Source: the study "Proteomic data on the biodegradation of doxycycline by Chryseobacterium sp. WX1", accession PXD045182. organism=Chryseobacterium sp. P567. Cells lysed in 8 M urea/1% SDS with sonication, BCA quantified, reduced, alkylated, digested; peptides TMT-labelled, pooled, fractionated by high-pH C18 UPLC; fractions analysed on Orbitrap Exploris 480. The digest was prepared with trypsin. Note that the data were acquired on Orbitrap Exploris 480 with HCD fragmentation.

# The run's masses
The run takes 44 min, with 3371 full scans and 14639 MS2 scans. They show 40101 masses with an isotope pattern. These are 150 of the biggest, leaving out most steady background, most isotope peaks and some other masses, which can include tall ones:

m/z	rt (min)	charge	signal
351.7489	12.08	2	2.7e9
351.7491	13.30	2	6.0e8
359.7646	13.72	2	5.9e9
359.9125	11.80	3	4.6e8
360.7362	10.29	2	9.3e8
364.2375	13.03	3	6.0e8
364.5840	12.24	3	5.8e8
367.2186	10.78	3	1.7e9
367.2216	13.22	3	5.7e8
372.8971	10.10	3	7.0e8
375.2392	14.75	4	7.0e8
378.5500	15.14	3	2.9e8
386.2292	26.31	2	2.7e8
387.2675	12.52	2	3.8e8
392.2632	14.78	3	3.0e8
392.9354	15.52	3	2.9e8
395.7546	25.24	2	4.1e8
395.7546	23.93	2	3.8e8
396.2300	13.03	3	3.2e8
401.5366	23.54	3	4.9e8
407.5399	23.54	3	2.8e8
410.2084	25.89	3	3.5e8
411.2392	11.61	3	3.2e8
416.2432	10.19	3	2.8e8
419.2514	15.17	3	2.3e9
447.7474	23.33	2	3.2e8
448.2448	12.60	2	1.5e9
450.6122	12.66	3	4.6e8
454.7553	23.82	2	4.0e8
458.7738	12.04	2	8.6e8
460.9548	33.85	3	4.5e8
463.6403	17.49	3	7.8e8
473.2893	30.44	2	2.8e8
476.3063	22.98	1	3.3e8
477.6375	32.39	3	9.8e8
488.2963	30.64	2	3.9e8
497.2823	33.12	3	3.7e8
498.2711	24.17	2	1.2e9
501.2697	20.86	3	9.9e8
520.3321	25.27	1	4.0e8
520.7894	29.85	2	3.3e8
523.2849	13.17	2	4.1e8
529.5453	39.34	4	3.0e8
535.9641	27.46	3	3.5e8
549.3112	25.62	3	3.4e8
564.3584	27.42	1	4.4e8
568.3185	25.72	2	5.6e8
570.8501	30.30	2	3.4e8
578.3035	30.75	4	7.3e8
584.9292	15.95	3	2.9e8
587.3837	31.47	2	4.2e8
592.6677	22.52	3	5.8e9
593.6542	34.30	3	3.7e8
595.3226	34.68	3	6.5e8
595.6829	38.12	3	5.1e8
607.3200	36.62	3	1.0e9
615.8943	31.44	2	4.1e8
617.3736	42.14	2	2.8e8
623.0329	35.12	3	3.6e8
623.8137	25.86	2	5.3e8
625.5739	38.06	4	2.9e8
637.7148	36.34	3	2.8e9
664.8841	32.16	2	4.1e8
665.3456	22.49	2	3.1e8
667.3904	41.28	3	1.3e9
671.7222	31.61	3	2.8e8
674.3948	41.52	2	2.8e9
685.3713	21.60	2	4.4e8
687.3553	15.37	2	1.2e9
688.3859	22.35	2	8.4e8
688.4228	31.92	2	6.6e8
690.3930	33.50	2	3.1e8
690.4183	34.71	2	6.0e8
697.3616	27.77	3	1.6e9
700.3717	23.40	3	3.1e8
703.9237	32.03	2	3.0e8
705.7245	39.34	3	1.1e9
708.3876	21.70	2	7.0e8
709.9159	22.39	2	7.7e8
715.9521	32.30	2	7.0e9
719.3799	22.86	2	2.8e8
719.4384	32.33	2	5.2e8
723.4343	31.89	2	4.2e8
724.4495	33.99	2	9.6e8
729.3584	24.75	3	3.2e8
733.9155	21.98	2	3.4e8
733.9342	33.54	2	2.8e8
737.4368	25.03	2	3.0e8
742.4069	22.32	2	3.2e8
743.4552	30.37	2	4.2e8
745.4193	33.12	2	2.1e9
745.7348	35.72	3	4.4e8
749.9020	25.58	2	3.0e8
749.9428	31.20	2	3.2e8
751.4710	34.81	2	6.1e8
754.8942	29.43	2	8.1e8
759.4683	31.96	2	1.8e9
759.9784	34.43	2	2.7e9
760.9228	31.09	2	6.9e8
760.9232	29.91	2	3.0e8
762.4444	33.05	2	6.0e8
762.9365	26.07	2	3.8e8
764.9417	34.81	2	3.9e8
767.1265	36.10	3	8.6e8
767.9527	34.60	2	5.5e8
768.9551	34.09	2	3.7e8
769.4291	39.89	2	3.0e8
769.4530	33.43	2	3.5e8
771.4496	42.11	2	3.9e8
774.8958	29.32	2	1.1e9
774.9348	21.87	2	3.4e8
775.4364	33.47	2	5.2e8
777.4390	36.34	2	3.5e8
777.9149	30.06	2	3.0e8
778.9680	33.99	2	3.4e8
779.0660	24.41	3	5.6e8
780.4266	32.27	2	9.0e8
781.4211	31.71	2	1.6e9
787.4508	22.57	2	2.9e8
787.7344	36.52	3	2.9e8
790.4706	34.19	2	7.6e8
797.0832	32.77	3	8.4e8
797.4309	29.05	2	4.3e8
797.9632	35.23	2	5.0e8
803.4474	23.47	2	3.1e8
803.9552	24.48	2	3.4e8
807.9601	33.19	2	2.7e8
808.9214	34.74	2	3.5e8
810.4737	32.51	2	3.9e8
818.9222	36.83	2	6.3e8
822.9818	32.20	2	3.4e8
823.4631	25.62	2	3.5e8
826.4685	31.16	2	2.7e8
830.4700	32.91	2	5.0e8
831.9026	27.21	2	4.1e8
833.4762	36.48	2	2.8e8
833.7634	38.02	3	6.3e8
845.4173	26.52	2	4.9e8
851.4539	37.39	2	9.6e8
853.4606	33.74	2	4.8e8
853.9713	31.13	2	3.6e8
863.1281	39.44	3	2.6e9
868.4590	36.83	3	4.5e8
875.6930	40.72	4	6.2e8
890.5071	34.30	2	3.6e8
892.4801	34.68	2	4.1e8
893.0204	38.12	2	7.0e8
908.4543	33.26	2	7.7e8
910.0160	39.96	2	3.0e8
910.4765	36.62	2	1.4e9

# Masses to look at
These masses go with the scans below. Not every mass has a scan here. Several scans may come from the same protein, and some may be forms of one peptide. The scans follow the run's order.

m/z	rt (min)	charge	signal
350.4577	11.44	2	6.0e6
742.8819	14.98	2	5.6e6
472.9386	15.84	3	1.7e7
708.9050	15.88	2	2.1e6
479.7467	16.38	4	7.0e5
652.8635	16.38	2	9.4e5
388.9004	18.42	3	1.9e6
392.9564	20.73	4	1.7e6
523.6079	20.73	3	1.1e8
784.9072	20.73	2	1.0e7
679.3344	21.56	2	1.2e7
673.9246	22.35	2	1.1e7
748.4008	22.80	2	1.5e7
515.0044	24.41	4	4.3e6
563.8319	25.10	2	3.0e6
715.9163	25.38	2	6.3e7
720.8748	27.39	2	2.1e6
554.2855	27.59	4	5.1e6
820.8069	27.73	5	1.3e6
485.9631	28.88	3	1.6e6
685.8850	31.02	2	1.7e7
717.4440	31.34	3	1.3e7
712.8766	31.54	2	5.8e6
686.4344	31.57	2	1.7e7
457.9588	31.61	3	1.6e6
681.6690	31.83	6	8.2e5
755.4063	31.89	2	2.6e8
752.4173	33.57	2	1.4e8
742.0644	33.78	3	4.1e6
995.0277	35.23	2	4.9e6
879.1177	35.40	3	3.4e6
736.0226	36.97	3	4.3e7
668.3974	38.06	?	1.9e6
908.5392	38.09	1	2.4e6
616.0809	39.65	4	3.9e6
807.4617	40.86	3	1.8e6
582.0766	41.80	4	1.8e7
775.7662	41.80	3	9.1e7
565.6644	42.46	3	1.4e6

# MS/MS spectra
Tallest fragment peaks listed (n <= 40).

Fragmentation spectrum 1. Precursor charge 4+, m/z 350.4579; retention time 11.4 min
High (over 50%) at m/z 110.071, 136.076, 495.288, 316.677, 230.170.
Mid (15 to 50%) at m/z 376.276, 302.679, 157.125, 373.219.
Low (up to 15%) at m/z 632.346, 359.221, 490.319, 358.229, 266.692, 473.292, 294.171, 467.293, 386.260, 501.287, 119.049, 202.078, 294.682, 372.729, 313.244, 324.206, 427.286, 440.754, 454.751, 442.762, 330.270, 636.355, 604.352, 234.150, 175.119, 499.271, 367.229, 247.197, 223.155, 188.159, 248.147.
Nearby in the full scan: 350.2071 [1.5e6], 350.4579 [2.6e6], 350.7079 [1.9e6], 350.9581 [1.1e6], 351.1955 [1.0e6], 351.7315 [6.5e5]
Sequence: [+229.1629]-QHHIYNK[+229.1629] isolated at M+1, probability 99%
From: CocE/NonD family hydrolase (EU348_00020, A0A411DH03, Chryseobacterium indologenes)
Interpreted peaks:
imm(H)	110.071
imm(Y)	136.076
b2	495.288
b3²⁺	316.677
whole tag	230.170
y1	376.276
b4²⁺	373.219
b3	632.346
y2	490.319
b1	358.229
y2-NH3	473.292
a2	467.293
b5²⁺	454.751
y3-NH3	636.355
a3	604.352
b2²⁺	248.147

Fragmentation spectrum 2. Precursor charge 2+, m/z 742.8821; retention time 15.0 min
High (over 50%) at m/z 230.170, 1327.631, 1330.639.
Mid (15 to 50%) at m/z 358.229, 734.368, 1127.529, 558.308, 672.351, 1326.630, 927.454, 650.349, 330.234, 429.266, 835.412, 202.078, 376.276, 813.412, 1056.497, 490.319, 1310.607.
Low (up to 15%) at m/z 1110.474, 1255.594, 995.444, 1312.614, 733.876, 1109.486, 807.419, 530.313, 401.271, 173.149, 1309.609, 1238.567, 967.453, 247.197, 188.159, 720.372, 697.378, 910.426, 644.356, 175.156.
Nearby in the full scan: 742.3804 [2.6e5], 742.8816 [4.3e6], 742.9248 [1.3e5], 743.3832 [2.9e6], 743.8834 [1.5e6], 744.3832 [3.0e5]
Sequence: [+229.1629]-QAENYC[+57.0215]NK[+229.1629], probability 99%
From: Glutamine synthetase type III (EU348_18090, A0A411DRI2, Chryseobacterium indologenes)
Interpreted peaks:
whole tag	230.170
b1	358.229
p-NH3²⁺	734.368
y7	1127.529
b3	558.308
b4	672.351
y5	927.454
y3	650.349
a1	330.234
b2	429.266
b5	835.412
y1	376.276
y4	813.412
y6	1056.497
y2	490.319
b6	995.444
p-H2O²⁺	733.876
b7	1109.486
a5	807.419
a3	530.313
a2	401.271
a6	967.453
y5-NH3	910.426
a4	644.356

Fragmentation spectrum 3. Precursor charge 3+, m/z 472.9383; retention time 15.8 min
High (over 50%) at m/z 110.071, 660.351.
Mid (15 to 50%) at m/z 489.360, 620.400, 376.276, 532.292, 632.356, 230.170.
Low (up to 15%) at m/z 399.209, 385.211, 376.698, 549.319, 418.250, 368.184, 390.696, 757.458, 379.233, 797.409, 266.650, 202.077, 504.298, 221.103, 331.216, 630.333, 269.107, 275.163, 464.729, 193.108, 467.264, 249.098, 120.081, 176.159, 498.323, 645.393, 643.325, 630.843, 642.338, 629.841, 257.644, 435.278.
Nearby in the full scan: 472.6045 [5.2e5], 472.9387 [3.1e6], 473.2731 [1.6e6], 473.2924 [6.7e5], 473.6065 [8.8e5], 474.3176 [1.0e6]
Sequence: [+229.1629]-TSNQHMLK[+229.1629], probability 99%
From: Uncharacterized protein (CRDW_34060, A0ABM8KAG0, Chryseobacterium gambrini)
Interpreted peaks:
imm(H)	110.071
b4	660.351
y2	489.360
y3	620.400
y1	376.276
b3	532.292
a4	632.356
whole tag	230.170
b5²⁺	399.209
b2	418.250
b5-NH3²⁺	390.696
y4	757.458
y4²⁺	379.233
b5	797.409
a3	504.298
b1	331.216
int HM	269.107
b6²⁺	464.729
p-NH3³⁺	467.264
b4-NH3	643.325
b4-H2O	642.338

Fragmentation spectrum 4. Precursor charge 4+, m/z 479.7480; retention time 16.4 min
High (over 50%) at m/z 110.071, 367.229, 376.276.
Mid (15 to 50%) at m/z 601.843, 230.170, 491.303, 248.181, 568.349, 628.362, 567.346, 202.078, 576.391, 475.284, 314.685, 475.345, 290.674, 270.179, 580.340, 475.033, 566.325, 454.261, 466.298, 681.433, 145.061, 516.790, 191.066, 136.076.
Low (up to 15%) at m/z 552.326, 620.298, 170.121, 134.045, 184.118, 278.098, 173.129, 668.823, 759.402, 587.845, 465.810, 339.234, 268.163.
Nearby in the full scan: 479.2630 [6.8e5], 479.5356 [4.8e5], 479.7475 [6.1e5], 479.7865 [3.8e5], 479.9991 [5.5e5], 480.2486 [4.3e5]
Sequence: [+229.1629]-HVNPSYETMHDK[+229.1629], probability 99%
From: Dihydropteroate synthase (folP, A0A411DQK3, Chryseobacterium indologenes)
Interpreted peaks:
imm(H)	110.071
b1	367.229
y1	376.276
whole tag	230.170
y2	491.303
y3	628.362
y3²⁺	314.685
b3²⁺	290.674
b3	580.340
b2	466.298
imm(Y)	136.076
y8²⁺	620.298
b1²⁺	184.118
y9²⁺	668.823
y4	759.402
a1	339.234

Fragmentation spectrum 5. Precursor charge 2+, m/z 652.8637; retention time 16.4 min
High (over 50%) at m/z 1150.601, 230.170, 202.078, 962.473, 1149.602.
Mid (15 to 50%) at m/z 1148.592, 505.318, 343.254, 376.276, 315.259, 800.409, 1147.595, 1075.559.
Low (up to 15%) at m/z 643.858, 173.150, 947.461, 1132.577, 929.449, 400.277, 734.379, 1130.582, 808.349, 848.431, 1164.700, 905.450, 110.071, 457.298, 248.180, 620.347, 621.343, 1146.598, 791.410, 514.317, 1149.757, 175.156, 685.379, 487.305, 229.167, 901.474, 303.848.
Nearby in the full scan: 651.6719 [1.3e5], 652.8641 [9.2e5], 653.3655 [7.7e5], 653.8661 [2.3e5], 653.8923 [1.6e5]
Sequence: [+229.1629]-IGGGGNDEK[+229.1629], probability 99%
From: Glycosyltransferase (EU348_16715, A0A411DQY0, Chryseobacterium indologenes)
Interpreted peaks:
whole tag	230.170
y8	962.473
y2	505.318
b1	343.254
y1	376.276
a1	315.259
b7	800.409
p-H2O²⁺	643.858
b8	929.449
b2	400.277
y6	848.431
y7	905.450
b3	457.298
y3	620.347
y5	791.410
b4	514.317
b6	685.379
y2-H2O	487.305

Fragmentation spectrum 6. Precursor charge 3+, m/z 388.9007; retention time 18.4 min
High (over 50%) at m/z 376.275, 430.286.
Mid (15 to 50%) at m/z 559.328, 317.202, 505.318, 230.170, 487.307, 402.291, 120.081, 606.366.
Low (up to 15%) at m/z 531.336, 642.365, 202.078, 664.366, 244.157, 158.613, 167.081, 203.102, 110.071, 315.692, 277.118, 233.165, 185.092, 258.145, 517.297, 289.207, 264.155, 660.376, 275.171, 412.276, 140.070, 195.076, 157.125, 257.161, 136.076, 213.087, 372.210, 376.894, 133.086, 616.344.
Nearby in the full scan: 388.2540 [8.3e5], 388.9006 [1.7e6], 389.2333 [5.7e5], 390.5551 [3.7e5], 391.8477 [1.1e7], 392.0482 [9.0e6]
Sequence: none found

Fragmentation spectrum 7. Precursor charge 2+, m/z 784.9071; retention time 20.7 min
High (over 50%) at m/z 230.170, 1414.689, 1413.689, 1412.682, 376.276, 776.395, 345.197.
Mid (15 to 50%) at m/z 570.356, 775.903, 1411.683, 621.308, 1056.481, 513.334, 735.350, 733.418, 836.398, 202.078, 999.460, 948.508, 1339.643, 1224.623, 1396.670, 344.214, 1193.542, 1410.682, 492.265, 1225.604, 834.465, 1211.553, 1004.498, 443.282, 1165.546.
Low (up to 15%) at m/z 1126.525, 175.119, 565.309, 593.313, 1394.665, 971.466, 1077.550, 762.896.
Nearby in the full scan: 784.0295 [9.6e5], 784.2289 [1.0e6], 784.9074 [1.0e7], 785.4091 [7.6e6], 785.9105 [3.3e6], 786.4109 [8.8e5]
Sequence: [+229.1629]-DFENTYGHK[+229.1629], probability 99%
From: Serine hydroxymethyltransferase (glyA, A0AAD0YTT6, Chryseobacterium indologenes)
Interpreted peaks:
whole tag	230.170
y1	376.276
p-NH3²⁺	776.395
b1	345.197
y3	570.356
p-H2O²⁺	775.903
b3	621.308
b7	1056.481
y2	513.334
b4	735.350
y4	733.418
b5	836.398
b6	999.460
y6	948.508
y8	1224.623
b8	1193.542
b2	492.265
y5	834.465
a8	1165.546
a3	593.313
a6	971.466
y7	1077.550

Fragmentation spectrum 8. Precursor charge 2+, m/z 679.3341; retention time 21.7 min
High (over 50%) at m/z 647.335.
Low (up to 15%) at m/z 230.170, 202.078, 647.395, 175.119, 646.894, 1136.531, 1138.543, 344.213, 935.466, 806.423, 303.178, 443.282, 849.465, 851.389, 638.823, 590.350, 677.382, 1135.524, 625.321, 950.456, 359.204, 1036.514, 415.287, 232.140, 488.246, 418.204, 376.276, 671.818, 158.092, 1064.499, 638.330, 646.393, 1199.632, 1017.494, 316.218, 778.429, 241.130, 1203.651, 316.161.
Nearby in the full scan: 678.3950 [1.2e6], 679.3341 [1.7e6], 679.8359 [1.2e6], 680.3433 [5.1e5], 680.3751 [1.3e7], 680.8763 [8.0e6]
Sequence: [+229.1629]-NVFSEETM[+15.9949]R, probability 99%
From: Glutamine synthetase type III (EU348_18090, A0A411DRI2, Chryseobacterium indologenes)
Interpreted peaks:
p-CH4SO²⁺	647.335
whole tag	230.170
y1	175.119
b1	344.213
b6	935.466
b5	806.423
b2	443.282
y7-CH4SO	851.389
b3	590.350
b4	677.382
y8-CH4SO	950.456
y3-CH4SO	359.204
b7	1036.514
a2	415.287
y4-CH4SO	488.246
y1-NH3	158.092
a1	316.218
a5	778.429

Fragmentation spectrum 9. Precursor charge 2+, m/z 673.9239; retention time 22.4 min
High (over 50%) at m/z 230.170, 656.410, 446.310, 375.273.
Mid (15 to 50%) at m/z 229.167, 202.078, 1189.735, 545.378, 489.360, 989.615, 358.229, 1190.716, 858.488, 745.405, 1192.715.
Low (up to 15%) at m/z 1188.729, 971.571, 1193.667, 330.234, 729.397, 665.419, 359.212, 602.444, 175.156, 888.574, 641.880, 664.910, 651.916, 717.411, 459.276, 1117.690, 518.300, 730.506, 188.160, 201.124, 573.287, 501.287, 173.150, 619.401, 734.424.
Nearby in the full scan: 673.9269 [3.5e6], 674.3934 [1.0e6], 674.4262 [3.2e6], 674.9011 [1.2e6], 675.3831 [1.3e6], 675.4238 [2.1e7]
Sequence: [+229.1629]-QTGTQIIK[+229.1629], probability 85%; anything else, probability 15%
From: MarR family winged helix-turn-helix transcriptional regulator (QX233_12790, A0AAJ1R5B3, Chryseobacterium gambrini)
Interpreted peaks:
whole tag	230.170
y2	489.360
y7	989.615
b1	358.229
b6	858.488
b5	745.405
b7	971.571
a1	330.234
y3	602.444
y6	888.574
a5	717.411
b2	459.276
y4	730.506

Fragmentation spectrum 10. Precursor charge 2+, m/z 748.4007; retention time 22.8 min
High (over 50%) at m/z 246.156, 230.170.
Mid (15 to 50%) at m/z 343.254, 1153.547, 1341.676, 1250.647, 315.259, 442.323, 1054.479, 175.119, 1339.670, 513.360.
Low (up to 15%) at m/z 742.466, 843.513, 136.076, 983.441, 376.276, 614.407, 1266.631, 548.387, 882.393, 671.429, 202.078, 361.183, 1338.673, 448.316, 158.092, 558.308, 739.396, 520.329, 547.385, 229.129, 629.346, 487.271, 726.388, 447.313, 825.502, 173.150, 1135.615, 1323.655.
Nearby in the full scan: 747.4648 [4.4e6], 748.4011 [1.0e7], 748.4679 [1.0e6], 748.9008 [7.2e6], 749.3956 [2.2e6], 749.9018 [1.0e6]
Sequence: [+229.1629]-IVATGATYEDAR, probability 99%
From: Phosphoribosylamine--glycine ligase (purD, A0A411DLZ5, Chryseobacterium indologenes)
Interpreted peaks:
y2	246.156
whole tag	230.170
b1	343.254
y11	1153.547
b10	1250.647
a1	315.259
b2	442.323
y10	1054.479
y1	175.119
b3	513.360
b6	742.466
b7	843.513
imm(Y)	136.076
y9	983.441
b4	614.407
y8	882.393
b5	671.429
y3	361.183
y1-NH3	158.092
p-H2O²⁺	739.396
y2-NH3	229.129
b7-H2O	825.502
b9	1135.615

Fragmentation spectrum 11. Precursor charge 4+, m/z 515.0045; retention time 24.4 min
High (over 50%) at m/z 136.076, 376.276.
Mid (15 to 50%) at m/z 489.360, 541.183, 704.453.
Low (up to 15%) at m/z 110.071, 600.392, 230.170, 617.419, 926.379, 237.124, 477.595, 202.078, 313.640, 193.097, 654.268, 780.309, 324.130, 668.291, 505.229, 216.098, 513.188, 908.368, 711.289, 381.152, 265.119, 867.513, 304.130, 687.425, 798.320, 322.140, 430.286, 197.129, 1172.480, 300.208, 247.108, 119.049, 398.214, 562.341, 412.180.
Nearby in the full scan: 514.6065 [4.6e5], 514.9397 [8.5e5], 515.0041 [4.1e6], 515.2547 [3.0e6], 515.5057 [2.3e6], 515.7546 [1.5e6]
Sequence: DAHGC[+57.0215]IGSAGYTYSQIK[+229.1629], probability 99%
From: Uncharacterized protein (EU348_03075, A0A411DIV3, Chryseobacterium indologenes)
Interpreted peaks:
imm(Y)	136.076
y1	376.276
y2	489.360
b5	541.183
y4	704.453
imm(H)	110.071
y3-NH3	600.392
whole tag	230.170
y3	617.419
b10	926.379
int YT-CO	237.124
b6	654.268
b8-H2O	780.309
b3	324.130
int SQ	216.098
a5	513.188
b10-H2O	908.368
b7	711.289
b4	381.152
int YT	265.119
y5	867.513
int GYT-H2O	304.130
y4-NH3	687.425
b8	798.320
int GYT	322.140
b12-H2O	1172.480
int YT-H2O	247.108

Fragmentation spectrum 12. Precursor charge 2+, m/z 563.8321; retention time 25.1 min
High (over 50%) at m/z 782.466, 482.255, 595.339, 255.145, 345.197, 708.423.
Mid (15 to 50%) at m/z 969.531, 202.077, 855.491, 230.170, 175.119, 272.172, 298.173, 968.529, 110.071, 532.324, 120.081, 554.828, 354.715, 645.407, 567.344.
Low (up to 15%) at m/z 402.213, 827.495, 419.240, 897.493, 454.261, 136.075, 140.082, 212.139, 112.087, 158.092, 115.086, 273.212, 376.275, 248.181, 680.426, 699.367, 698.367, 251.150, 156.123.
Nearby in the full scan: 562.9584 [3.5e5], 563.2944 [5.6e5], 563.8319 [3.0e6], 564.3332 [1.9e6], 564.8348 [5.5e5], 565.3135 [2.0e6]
Sequence: [+229.1629]-DHILFPR, probability 95%
From: 1,4-alpha-glucan branching enzyme GlgB (glgB, A0A411DKY0, Chryseobacterium indologenes)
Interpreted peaks:
y6	782.466
b2	482.255
b3	595.339
y2-NH3	255.145
b1	345.197
b4	708.423
b5	855.491
whole tag	230.170
y1	175.119
y2	272.172
imm(H)	110.071
y4	532.324
imm(F)	120.081
p-H2O²⁺	554.828
b4²⁺	354.715
y5	645.407
a3	567.344
y3-NH3	402.213
a5	827.495
y3	419.240
a2	454.261
imm(R-NH3)	112.087
y1-NH3	158.092
a4	680.426
int HI	251.150

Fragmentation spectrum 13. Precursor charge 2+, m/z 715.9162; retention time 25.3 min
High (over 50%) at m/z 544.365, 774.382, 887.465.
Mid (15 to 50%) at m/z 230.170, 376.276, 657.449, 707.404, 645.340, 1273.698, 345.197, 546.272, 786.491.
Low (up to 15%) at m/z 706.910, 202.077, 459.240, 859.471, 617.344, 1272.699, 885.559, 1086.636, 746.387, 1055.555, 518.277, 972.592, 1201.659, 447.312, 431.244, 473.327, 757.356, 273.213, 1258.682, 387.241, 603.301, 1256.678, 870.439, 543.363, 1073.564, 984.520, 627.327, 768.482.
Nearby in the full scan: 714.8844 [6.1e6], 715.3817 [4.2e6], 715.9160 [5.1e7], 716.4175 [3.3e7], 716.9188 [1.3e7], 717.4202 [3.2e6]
Sequence: [+229.1629]-DNSVEIPAK[+229.1629], probability 99%
From: Glutamine synthetase type III (EU348_18090, A0A411DRI2, Chryseobacterium indologenes)
Interpreted peaks:
y3	544.365
b5	774.382
b6	887.465
whole tag	230.170
y1	376.276
y4	657.449
p-NH3²⁺	707.404
b4	645.340
b1	345.197
b3	546.272
y5	786.491
p-H2O²⁺	706.910
b2	459.240
a6	859.471
a4	617.344
y6	885.559
y8	1086.636
a5	746.387
b8	1055.555
a3	518.277
y7	972.592
y2	447.312
a2	431.244
b5-NH3	757.356
b6-NH3	870.439
b7	984.520
b4-H2O	627.327
y5-H2O	768.482

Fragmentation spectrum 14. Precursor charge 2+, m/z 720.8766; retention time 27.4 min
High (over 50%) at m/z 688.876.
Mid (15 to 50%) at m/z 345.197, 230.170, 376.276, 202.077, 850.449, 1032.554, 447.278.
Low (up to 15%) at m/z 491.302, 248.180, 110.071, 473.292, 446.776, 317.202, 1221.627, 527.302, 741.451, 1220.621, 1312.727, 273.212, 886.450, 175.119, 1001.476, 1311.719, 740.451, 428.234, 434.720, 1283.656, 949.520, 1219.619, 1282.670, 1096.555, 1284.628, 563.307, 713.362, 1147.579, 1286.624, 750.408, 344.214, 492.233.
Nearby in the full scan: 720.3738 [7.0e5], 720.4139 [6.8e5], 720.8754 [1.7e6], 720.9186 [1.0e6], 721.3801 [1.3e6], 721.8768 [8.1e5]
Sequence: [+229.1629]-N[+0.9840]M[+15.9949]VPFDDK[+229.1629], probability 99%
From: Serine hydroxymethyltransferase (glyA, A0AAD0YTT6, Chryseobacterium indologenes)
Interpreted peaks:
p-CH4SO²⁺	688.876
b1	345.197
whole tag	230.170
y1	376.276
y5	850.449
y7-CH4SO	1032.554
y2	491.302
y2-H2O	473.292
a1	317.202
b3-CH4SO	527.302
b6-CH4SO	886.450
b7-CH4SO	1001.476
b2-CH4SO	428.234
y6	949.520
y7	1096.555
a3	563.307
b2	492.233

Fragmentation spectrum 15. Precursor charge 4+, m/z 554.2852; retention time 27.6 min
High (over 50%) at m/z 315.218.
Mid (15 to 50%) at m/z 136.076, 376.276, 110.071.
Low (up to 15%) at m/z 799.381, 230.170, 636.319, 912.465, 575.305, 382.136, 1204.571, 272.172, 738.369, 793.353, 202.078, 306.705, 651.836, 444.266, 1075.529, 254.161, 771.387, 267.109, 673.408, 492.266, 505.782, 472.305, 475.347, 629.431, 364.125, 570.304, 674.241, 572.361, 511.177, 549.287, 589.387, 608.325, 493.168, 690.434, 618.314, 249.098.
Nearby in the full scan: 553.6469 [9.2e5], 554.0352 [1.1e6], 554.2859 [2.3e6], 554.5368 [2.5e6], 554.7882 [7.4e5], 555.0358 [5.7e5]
Sequence: [+229.1629]-FDGSYLYEHEDPRK[+229.1629], probability 99%
From: 1,4-alpha-glucan branching enzyme GlgB (glgB, A0A411DKY0, Chryseobacterium indologenes)
Interpreted peaks:
y3²⁺	315.218
imm(Y)	136.076
y1	376.276
imm(H)	110.071
b5	799.381
whole tag	230.170
b4	636.319
b6	912.465
int HED	382.136
b8	1204.571
b11²⁺	793.353
y3-NH3²⁺	306.705
y8²⁺	651.836
b7	1075.529
int PR	254.161
a5	771.387
int EH	267.109
b2	492.266
y6²⁺	505.782
y3	629.431
int HED-H2O	364.125
y7²⁺	570.304
int EHED	511.177
b3	549.287
a4	608.325
b4-H2O	618.314
int EH-H2O	249.098

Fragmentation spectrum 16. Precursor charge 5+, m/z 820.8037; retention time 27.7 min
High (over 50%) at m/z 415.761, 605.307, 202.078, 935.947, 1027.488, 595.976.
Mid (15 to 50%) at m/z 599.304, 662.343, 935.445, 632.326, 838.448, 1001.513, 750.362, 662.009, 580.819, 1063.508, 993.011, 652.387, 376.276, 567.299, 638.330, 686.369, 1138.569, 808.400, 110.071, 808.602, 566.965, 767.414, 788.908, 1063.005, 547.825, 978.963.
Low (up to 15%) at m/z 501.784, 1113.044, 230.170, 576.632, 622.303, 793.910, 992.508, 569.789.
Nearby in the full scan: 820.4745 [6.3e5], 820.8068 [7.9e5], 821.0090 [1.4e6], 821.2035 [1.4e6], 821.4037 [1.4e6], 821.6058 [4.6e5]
Sequence: [+229.1629]-K[+229.1629]AGNGDTGPNTGGM[+15.9949]GSVAPSPEFTQEHYADFEK[+229.1629], probability 90%
From: Phosphoribosylamine--glycine ligase (purD, A0A411DLZ5, Chryseobacterium indologenes)
Interpreted peaks:
y13²⁺ 13C	935.947
y15²⁺	1027.488
y13²⁺	935.445
y5	838.448
y6	1001.513
y16²⁺ 13C	1063.508
y3	652.387
y1	376.276
y7	1138.569
imm(H)	110.071
y4	767.414
y16²⁺	1063.005
y14²⁺	978.963
whole tag	230.170
y7²⁺	569.789

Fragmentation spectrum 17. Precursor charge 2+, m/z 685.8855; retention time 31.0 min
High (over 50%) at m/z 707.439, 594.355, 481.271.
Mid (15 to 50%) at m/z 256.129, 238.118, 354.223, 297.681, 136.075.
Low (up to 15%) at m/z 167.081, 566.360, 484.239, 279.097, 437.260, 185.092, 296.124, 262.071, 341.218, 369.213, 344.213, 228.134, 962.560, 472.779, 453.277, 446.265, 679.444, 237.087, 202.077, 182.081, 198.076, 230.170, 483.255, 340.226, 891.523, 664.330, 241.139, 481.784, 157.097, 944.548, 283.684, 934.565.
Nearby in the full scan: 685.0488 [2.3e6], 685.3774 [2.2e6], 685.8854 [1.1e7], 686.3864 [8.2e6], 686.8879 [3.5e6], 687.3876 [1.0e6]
Sequence: [+229.1629]-NHIIPSALNY, probability 99%
From: Glutamine synthetase type III (EU348_18090, A0A411DRI2, Chryseobacterium indologenes)
Interpreted peaks:
b4	707.439
b3	594.355
b2	481.271
int PSA	256.129
int PSA-H2O	238.118
imm(Y)	136.075
int PS-H2O	167.081
a3	566.360
y2-NH3	279.097
b6-H2O²⁺	437.260
int PS	185.092
y2	296.124
int IPSA	369.213
b1	344.213
int LN	228.134
b7	962.560
b7-H2O²⁺	472.779
a2	453.277
b6²⁺	446.265
a4	679.444
y1	182.081
whole tag	230.170
int PSALN	483.255
b6	891.523
y6	664.330
b7²⁺	481.784
int PS-CO	157.097
b7-H2O	944.548
a7	934.565

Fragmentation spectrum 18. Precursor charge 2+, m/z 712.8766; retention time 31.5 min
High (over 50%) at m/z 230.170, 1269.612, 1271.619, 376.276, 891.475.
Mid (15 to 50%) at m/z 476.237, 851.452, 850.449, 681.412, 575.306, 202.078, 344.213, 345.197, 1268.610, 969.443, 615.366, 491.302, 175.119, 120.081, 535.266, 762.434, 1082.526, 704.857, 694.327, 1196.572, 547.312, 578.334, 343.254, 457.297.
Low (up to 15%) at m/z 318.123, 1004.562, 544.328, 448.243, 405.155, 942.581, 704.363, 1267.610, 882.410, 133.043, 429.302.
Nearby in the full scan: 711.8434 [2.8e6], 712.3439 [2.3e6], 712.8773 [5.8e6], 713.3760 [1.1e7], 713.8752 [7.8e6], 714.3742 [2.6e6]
Relative to scan 14, this peptide measures about 16.00 Da lighter. Shared peaks include that scan's b1, y1, y2 and y5. Shifted by that mass: scan 14's b2 to 476.237.
Sequence: [+229.1629]-N[+0.9840]MVPFDDK[+229.1629], probability 95%
From: Serine hydroxymethyltransferase (glyA, A0AAD0YTT6, Chryseobacterium indologenes)
Interpreted peaks:
whole tag	230.170
y1	376.276
b2	476.237
y5 13C	851.452
y5	850.449
b3	575.306
b1	345.197
y2	491.302
imm(F)	120.081
a3	547.312
a2	448.243
p-NH3²⁺	704.363

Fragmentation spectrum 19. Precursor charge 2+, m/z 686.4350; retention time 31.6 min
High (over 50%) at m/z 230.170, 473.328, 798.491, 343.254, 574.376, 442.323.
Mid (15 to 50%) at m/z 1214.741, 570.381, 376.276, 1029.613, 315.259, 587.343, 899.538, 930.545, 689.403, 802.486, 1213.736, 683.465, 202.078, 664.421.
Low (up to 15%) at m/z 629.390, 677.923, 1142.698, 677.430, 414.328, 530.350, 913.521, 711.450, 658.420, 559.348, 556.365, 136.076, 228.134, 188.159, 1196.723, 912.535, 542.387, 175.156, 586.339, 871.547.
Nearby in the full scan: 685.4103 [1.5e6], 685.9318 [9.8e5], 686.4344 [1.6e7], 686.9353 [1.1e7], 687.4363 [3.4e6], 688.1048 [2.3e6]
Sequence: [+229.1629]-LVQLDTPK[+229.1629], probability 99%
From: Dihydropteroate synthase (folP, A0A411DQK3, Chryseobacterium indologenes)
Interpreted peaks:
whole tag	230.170
y2	473.328
b5	798.491
b1	343.254
y3	574.376
b2	442.323
b3	570.381
y1	376.276
y7	1029.613
a1	315.259
b6	899.538
y6	930.545
y4	689.403
y5	802.486
b4	683.465
p-NH3²⁺	677.923
p-H2O²⁺	677.430
a2	414.328
y6-NH3	913.521
y3-H2O	556.365
int VQ	228.134
y6-H2O	912.535
a3	542.387
a6	871.547

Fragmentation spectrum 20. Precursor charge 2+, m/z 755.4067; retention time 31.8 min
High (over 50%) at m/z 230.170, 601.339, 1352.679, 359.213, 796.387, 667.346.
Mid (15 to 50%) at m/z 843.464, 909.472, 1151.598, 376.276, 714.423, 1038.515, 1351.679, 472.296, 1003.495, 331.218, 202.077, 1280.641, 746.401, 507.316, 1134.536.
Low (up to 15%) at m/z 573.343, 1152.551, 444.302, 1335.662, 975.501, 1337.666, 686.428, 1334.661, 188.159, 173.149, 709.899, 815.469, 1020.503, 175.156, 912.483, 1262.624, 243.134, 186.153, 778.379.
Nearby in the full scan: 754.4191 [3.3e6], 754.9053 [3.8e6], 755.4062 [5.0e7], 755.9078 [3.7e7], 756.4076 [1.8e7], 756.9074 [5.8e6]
Sequence: [+229.1629]-ELEIEC[+57.0215]MK[+229.1629], probability 99%
From: Glutamine synthetase type III (EU348_18090, A0A411DRI2, Chryseobacterium indologenes)
Interpreted peaks:
whole tag	230.170
b3	601.339
b1	359.213
y4	796.387
y3	667.346
b5	843.464
y5	909.472
y7	1151.598
y1	376.276
b4	714.423
y6	1038.515
b2	472.296
b6	1003.495
a1	331.218
p-H2O²⁺	746.401
y2	507.316
b7	1134.536
a3	573.343
a2	444.302
a6	975.501
a4	686.428
a5	815.469
y6-H2O	1020.503
int LE	243.134
y4-H2O	778.379

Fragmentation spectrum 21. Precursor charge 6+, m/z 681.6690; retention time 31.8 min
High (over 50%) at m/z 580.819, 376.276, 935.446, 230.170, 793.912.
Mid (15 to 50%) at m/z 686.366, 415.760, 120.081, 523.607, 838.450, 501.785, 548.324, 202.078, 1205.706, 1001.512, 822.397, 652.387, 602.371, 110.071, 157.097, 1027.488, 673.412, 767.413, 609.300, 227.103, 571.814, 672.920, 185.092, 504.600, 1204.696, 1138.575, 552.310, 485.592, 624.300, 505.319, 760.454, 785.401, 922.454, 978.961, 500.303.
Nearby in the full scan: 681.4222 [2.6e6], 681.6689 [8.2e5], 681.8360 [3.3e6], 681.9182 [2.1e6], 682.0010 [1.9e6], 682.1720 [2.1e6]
Relative to scan 16, the neutral mass is about 15.01 Da lighter. Shared peaks include scan 16's y3, y4, y5, y6, y7, y13²⁺, y14²⁺ and y15²⁺.
Sequence: [+229.1629]-K[+229.1629]AGN[+0.9840]GDTGPNTGGMGSVAPSPEFTQEHYADFEK[+229.1629], probability 95%
From: Phosphoribosylamine--glycine ligase (purD, A0A411DLZ5, Chryseobacterium indologenes)
Interpreted peaks:
b8²⁺	580.819
y1	376.276
y13²⁺	935.446
whole tag	230.170
b13²⁺	793.912
b10²⁺	686.366
b4²⁺	415.760
imm(F)	120.081
y5	838.450
b6²⁺	501.785
y6	1001.512
y11²⁺	822.397
y3	652.387
imm(H)	110.071
int PS-CO	157.097
y15²⁺	1027.488
y4	767.413
int PE	227.103
b8-H2O²⁺	571.814
int PS	185.092
y7	1138.575
b7²⁺	552.310
y2	505.319
b13-NH3²⁺	785.401
b16-H2O²⁺	922.454
y14²⁺	978.961

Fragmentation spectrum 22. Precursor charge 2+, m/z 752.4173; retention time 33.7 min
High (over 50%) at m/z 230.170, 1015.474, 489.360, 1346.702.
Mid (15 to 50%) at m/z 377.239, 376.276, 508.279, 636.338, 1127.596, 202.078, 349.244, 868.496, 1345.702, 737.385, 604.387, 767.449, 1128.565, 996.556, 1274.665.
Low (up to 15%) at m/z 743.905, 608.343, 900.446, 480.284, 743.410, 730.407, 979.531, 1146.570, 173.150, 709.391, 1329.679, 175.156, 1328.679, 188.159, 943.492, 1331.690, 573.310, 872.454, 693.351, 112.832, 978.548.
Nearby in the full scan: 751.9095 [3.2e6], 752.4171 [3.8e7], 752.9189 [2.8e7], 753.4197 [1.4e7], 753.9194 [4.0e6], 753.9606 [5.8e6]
Sequence: [+229.1629]-FMQTYDIK[+229.1629], probability 99%
From: Phosphoribosylamine--glycine ligase (purD, A0A411DLZ5, Chryseobacterium indologenes)
Interpreted peaks:
whole tag	230.170
b6	1015.474
y2	489.360
b1	377.239
y1	376.276
b2	508.279
b3	636.338
y7	1127.596
a1	349.244
y5	868.496
b4	737.385
y3	604.387
y4	767.449
b7	1128.565
y6	996.556
p-NH3²⁺	743.905
a3	608.343
b5	900.446
a2	480.284
p-H2O²⁺	743.410
y6-NH3	979.531
a4	709.391
a5	872.454
y6-H2O	978.548

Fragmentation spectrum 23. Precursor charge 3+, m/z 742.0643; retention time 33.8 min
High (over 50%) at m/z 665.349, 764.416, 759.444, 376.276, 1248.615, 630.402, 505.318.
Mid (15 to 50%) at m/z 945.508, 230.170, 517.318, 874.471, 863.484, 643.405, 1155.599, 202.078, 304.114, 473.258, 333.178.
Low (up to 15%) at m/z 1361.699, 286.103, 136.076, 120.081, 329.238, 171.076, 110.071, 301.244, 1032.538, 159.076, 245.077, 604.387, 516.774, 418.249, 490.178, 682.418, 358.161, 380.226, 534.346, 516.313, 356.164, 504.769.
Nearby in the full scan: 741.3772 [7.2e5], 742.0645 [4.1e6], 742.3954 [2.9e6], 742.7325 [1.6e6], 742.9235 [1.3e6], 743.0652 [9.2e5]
Sequence: [+229.1629]-TSVLEN[+0.9840]ASTDLVVC[+57.0215]EK[+229.1629], probability 99%
From: OmpA family protein (EU348_05915, A0A411DK75, Chryseobacterium indologenes)
Interpreted peaks:
y3	665.349
y4	764.416
b5	759.444
y1	376.276
b10	1248.615
b4	630.402
y2	505.318
b7	945.508
whole tag	230.170
b3	517.318
b6	874.471
y5	863.484
int STD	304.114
y3²⁺	333.178
b11	1361.699
int STD-H2O	286.103
b8	1032.538
int AS	159.076
int EN[+0.9840]	245.077
b2	418.249
int LEN[+0.9840]	358.161

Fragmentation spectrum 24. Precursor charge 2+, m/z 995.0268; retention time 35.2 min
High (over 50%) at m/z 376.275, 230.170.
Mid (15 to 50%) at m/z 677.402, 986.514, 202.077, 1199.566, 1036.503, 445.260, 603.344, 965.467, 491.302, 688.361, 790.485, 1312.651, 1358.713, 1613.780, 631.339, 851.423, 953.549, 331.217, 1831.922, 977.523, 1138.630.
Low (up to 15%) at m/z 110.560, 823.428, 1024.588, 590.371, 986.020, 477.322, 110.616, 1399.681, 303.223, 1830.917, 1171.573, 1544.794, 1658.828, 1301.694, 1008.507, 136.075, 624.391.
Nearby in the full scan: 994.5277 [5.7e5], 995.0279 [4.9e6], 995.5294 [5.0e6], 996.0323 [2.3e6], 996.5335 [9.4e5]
Sequence: unknown

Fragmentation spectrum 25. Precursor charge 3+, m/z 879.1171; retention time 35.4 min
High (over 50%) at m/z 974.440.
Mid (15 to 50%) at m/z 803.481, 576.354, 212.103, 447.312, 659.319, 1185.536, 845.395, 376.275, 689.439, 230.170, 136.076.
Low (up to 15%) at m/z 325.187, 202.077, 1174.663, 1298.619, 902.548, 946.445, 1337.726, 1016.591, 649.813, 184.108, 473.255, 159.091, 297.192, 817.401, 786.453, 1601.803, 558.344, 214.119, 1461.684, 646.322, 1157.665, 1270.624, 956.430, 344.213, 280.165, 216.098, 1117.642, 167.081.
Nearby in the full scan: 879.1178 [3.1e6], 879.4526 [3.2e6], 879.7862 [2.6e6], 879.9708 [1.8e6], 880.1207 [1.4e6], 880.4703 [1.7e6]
Sequence: [+229.1629]-NEGEWEPNIYGTNVNLEAK[+229.1629], probability 99%
From: 1,4-alpha-glucan branching enzyme GlgB (glgB, A0A411DKY0, Chryseobacterium indologenes)
Interpreted peaks:
b6	974.440
y5	803.481
y3	576.354
int PN	212.103
y2	447.312
b4	659.319
b8	1185.536
b5	845.395
y1	376.275
y4	689.439
whole tag	230.170
imm(Y)	136.076
int PNI	325.187
y9	1174.663
b9	1298.619
y6	902.548
a6	946.445
y10	1337.726
y7	1016.591
int PN-CO	184.108
b2	473.255
imm(W)	159.091
a5	817.401
y5-NH3	786.453
y3-H2O	558.344
int NV	214.119
b10	1461.684
int PNIYGT	646.322
a9	1270.624
b6-H2O	956.430
b1	344.213
y3-NH3²⁺	280.165
int TN	216.098
y8	1117.642

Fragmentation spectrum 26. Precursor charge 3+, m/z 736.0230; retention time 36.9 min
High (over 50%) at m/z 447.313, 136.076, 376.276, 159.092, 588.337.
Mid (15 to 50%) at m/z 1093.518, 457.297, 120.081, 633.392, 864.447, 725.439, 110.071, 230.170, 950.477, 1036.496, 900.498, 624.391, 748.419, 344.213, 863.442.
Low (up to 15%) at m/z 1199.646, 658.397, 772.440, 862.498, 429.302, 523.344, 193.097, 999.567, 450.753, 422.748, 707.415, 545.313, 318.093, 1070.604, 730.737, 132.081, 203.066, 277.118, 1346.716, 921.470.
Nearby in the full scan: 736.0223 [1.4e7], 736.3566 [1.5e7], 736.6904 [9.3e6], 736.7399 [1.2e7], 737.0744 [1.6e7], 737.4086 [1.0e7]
Sequence: [+229.1629]-NIMFEGDGYSDDWAK[+229.1629], probability 99%
From: Glutamine synthetase type III (EU348_18090, A0A411DRI2, Chryseobacterium indologenes)
Interpreted peaks:
y2	447.313
imm(Y)	136.076
y1	376.276
imm(W)	159.092
b3	588.337
b8	1093.518
b2	457.297
imm(F)	120.081
y3	633.392
b5	864.447
whole tag	230.170
y6	950.477
b7	1036.496
y4	748.419
b1	344.213
y5	863.442
a2	429.302
int SDD	318.093
int SD	203.066
int FE	277.118
b6	921.470

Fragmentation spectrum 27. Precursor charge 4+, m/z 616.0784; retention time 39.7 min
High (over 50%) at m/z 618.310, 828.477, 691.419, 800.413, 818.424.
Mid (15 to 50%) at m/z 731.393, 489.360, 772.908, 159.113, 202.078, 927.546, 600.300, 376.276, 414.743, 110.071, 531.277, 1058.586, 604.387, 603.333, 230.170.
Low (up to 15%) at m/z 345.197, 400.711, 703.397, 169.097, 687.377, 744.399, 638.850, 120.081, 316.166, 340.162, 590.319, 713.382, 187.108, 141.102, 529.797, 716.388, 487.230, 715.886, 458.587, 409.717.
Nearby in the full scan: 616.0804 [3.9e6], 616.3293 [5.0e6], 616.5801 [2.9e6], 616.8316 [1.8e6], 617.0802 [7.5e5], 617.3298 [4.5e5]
Sequence: [+229.1629]-DWSISVGGGPAFMVHSDLK[+229.1629], probability 99%
From: OmpA family protein (EU348_05915, A0A411DK75, Chryseobacterium indologenes)
Interpreted peaks:
b3	618.310
y5	828.477
y4	691.419
b5-H2O	800.413
b5	818.424
b4	731.393
y2	489.360
y13²⁺	772.908
int SV-CO	159.113
y6	927.546
b3-H2O	600.300
y1	376.276
y5²⁺	414.743
imm(H)	110.071
b2	531.277
y7	1058.586
y3	604.387
y8²⁺	603.333
whole tag	230.170
b1	345.197
a4	703.397
int PA	169.097
y10²⁺	687.377
y12²⁺	744.399
y9²⁺	638.850
imm(F)	120.081
int PAF	316.166
a3	590.319
b4-H2O	713.382
int SV	187.108
int PA-CO	141.102
y7²⁺	529.797
y11²⁺ 13C	716.388
y11²⁺	715.886
y10³⁺	458.587

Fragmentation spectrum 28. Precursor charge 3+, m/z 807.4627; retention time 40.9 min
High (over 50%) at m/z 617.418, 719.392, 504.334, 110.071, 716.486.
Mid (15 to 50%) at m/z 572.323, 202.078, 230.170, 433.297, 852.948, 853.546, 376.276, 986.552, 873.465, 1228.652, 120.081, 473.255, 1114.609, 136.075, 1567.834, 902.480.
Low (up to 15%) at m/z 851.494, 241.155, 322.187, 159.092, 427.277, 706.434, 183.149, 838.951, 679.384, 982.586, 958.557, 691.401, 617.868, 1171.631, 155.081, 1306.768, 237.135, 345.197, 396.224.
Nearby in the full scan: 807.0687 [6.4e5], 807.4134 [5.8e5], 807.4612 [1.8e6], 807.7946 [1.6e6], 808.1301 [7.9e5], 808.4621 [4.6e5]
Sequence: [+229.1629]-DGAVFPGIQGGPLEHVIAGK[+229.1629], probability 99%
From: Serine hydroxymethyltransferase (glyA, A0AAD0YTT6, Chryseobacterium indologenes)
Interpreted peaks:
y4	617.418
b5	719.392
y3	504.334
imm(H)	110.071
y5	716.486
b4	572.323
whole tag	230.170
y2	433.297
b15²⁺	852.948
y6	853.546
y1	376.276
b8	986.552
b7	873.465
b11	1228.652
imm(F)	120.081
b3	473.255
b9	1114.609
b14	1567.834
b16²⁺	902.480
y15²⁺	851.494
y6²⁺	427.277
y7	982.586
a8	958.557
a5	691.401
b10	1171.631
int PG	155.081
y11	1306.768
int HV	237.135
b1	345.197
int PGIQ	396.224

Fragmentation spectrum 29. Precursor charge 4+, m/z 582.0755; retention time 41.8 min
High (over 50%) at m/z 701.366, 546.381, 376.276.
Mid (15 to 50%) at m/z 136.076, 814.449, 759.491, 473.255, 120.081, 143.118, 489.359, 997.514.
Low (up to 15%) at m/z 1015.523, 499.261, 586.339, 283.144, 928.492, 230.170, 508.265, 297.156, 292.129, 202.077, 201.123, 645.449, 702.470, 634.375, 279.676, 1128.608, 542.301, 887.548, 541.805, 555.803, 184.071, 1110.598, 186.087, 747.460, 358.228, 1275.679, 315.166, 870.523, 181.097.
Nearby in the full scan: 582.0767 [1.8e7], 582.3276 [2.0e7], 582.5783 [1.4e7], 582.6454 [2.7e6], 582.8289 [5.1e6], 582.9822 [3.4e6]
Sequence: [+229.1629]-QDIDINSIFYQGGVGIK[+229.1629], probability 99%
From: OmpA family protein (EU348_05915, A0A411DK75, Chryseobacterium indologenes)
Interpreted peaks:
b4	701.366
y3	546.381
y1	376.276
imm(Y)	136.076
b5	814.449
y6	759.491
b2	473.255
imm(F)	120.081
y2	489.359
b7-H2O	997.514
b7	1015.523
b3	586.339
b6	928.492
whole tag	230.170
int INS-H2O	297.156
int YQ	292.129
int SI	201.123
y4	645.449
y5	702.470
b8	1128.608
y7	887.548
b8-H2O	1110.598
int QG	186.087
b1	358.228
b9	1275.679
int INS	315.166
y7-NH3	870.523

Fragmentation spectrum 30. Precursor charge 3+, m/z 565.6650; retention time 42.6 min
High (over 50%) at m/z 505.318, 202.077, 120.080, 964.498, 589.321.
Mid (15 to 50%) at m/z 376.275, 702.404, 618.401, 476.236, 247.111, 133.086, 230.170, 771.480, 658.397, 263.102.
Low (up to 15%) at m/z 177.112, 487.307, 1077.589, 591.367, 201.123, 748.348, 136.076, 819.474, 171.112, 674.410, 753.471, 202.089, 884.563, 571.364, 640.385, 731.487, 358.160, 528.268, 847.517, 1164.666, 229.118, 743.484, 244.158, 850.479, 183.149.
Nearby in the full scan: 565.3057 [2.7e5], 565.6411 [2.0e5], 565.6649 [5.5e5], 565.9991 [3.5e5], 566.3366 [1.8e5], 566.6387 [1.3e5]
Sequence: [+229.1629]-MDIIFDLIEK[+229.1629], probability 99%
From: Serine hydroxymethyltransferase (glyA, A0AAD0YTT6, Chryseobacterium indologenes)
Interpreted peaks:
y2	505.318
imm(F)	120.080
b6	964.498
b3	589.321
y1	376.275
b4	702.404
y3	618.401
b2	476.236
whole tag	230.170
int FD	263.102
y2-H2O	487.307
b7	1077.589
int DI-CO	201.123
a4	674.410
y4	731.487
int DI	229.118
y2-H2O²⁺	244.158

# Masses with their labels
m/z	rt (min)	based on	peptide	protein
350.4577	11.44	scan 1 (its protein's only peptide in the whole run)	[+229.1629]-QHHIYNK[+229.1629] isolated at M+1	CocE/NonD family hydrolase (A0A411DH03) (rests on one peptide)
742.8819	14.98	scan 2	[+229.1629]-QAENYC[+57.0215]NK[+229.1629]	Glutamine synthetase type III (A0A411DRI2)
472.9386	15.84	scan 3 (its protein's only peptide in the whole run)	[+229.1629]-TSNQHMLK[+229.1629]	Uncharacterized protein (A0ABM8KAG0) (rests on one peptide)
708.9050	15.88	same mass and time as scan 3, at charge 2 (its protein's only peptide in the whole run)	[+229.1629]-TSNQHMLK[+229.1629]	Uncharacterized protein (A0ABM8KAG0) (rests on one peptide)
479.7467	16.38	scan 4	[+229.1629]-HVNPSYETMHDK[+229.1629]	folP
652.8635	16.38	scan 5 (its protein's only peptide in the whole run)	[+229.1629]-IGGGGNDEK[+229.1629]	Glycosyltransferase (A0A411DQY0) (rests on one peptide)
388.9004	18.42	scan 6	no label	-
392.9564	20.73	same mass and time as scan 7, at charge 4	[+229.1629]-DFENTYGHK[+229.1629]	glyA
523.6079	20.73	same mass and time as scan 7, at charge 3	[+229.1629]-DFENTYGHK[+229.1629]	glyA
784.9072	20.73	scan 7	[+229.1629]-DFENTYGHK[+229.1629]	glyA
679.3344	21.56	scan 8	[+229.1629]-NVFSEETM[+15.9949]R	Glutamine synthetase type III (A0A411DRI2)
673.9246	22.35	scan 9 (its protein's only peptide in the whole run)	[+229.1629]-QTGTQIIK[+229.1629]	MarR family winged helix-turn-helix transcriptional regulator (A0AAJ1R5B3) (rests on one peptide)
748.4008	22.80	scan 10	[+229.1629]-IVATGATYEDAR	purD
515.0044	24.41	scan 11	DAHGC[+57.0215]IGSAGYTYSQIK[+229.1629]	Uncharacterized protein (A0A411DIV3)
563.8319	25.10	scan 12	[+229.1629]-DHILFPR	glgB
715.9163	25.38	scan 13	[+229.1629]-DNSVEIPAK[+229.1629]	Glutamine synthetase type III (A0A411DRI2)
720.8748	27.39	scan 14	[+229.1629]-N[+0.9840]M[+15.9949]VPFDDK[+229.1629]	glyA
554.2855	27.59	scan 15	[+229.1629]-FDGSYLYEHEDPRK[+229.1629]	glgB
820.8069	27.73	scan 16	[+229.1629]-K[+229.1629]AGNGDTGPNTGGM[+15.9949]GSVAPSPEFTQEHYADFEK[+229.1629]	purD
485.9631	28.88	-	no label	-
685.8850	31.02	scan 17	[+229.1629]-NHIIPSALNY	Glutamine synthetase type III (A0A411DRI2)
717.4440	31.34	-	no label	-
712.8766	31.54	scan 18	[+229.1629]-N[+0.9840]MVPFDDK[+229.1629]	glyA
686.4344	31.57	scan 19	[+229.1629]-LVQLDTPK[+229.1629]	folP
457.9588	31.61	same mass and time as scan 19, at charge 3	[+229.1629]-LVQLDTPK[+229.1629]	folP
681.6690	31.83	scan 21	[+229.1629]-K[+229.1629]AGN[+0.9840]GDTGPNTGGMGSVAPSPEFTQEHYADFEK[+229.1629]	purD
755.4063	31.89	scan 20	[+229.1629]-ELEIEC[+57.0215]MK[+229.1629]	Glutamine synthetase type III (A0A411DRI2)
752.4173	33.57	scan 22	[+229.1629]-FMQTYDIK[+229.1629]	purD
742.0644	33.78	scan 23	[+229.1629]-TSVLEN[+0.9840]ASTDLVVC[+57.0215]EK[+229.1629]	OmpA family protein (A0A411DK75)
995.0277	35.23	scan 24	no label	-
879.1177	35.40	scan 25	[+229.1629]-NEGEWEPNIYGTNVNLEAK[+229.1629]	glgB
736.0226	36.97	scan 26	[+229.1629]-NIMFEGDGYSDDWAK[+229.1629]	Glutamine synthetase type III (A0A411DRI2)
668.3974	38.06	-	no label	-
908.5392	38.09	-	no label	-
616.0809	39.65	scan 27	[+229.1629]-DWSISVGGGPAFMVHSDLK[+229.1629]	OmpA family protein (A0A411DK75)
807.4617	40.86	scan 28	[+229.1629]-DGAVFPGIQGGPLEHVIAGK[+229.1629]	glyA
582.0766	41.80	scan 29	[+229.1629]-QDIDINSIFYQGGVGIK[+229.1629]	OmpA family protein (A0A411DK75)
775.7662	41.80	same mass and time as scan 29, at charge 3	[+229.1629]-QDIDINSIFYQGGVGIK[+229.1629]	OmpA family protein (A0A411DK75)
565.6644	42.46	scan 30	[+229.1629]-MDIIFDLIEK[+229.1629]	glyA

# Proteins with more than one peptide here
- Scans 2, 8, 13, 17, 20 and 26: 6 peptides of Glutamine synthetase type III (EU348_18090, A0A411DRI2, Chryseobacterium indologenes). These scans cover residues 20-28, 36-44, 270-277, 533-547, 615-624 and 688-695 of its 731 residues.
- Scans 4 and 19: 2 peptides of Dihydropteroate synthase (folP, A0A411DQK3, Chryseobacterium indologenes). These scans cover residues 24-31 and 157-168 of its 288 residues.
- Scans 7, 14, 18, 28 and 30: 4 peptides of Serine hydroxymethyltransferase (glyA, A0AAD0YTT6, Chryseobacterium indologenes). These scans cover residues 1-10, 234-242, 256-275 and 350-357 of its 421 residues.
- Scans 10, 16, 21 and 22: 3 peptides of Phosphoribosylamine--glycine ligase (purD, A0A411DLZ5, Chryseobacterium indologenes). These scans cover residues 107-114, 213-245 and 377-388 of its 412 residues.
- Scans 12, 15 and 25: 3 peptides of 1,4-alpha-glucan branching enzyme GlgB (glgB, A0A411DKY0, Chryseobacterium indologenes). These scans cover residues 69-75, 262-275 and 329-347 of its 649 residues.
- Scans 23, 27 and 29: 3 peptides of OmpA family protein (EU348_05915, A0A411DK75, Chryseobacterium indologenes). These scans cover residues 54-72, 195-211 and 296-311 of its 371 residues.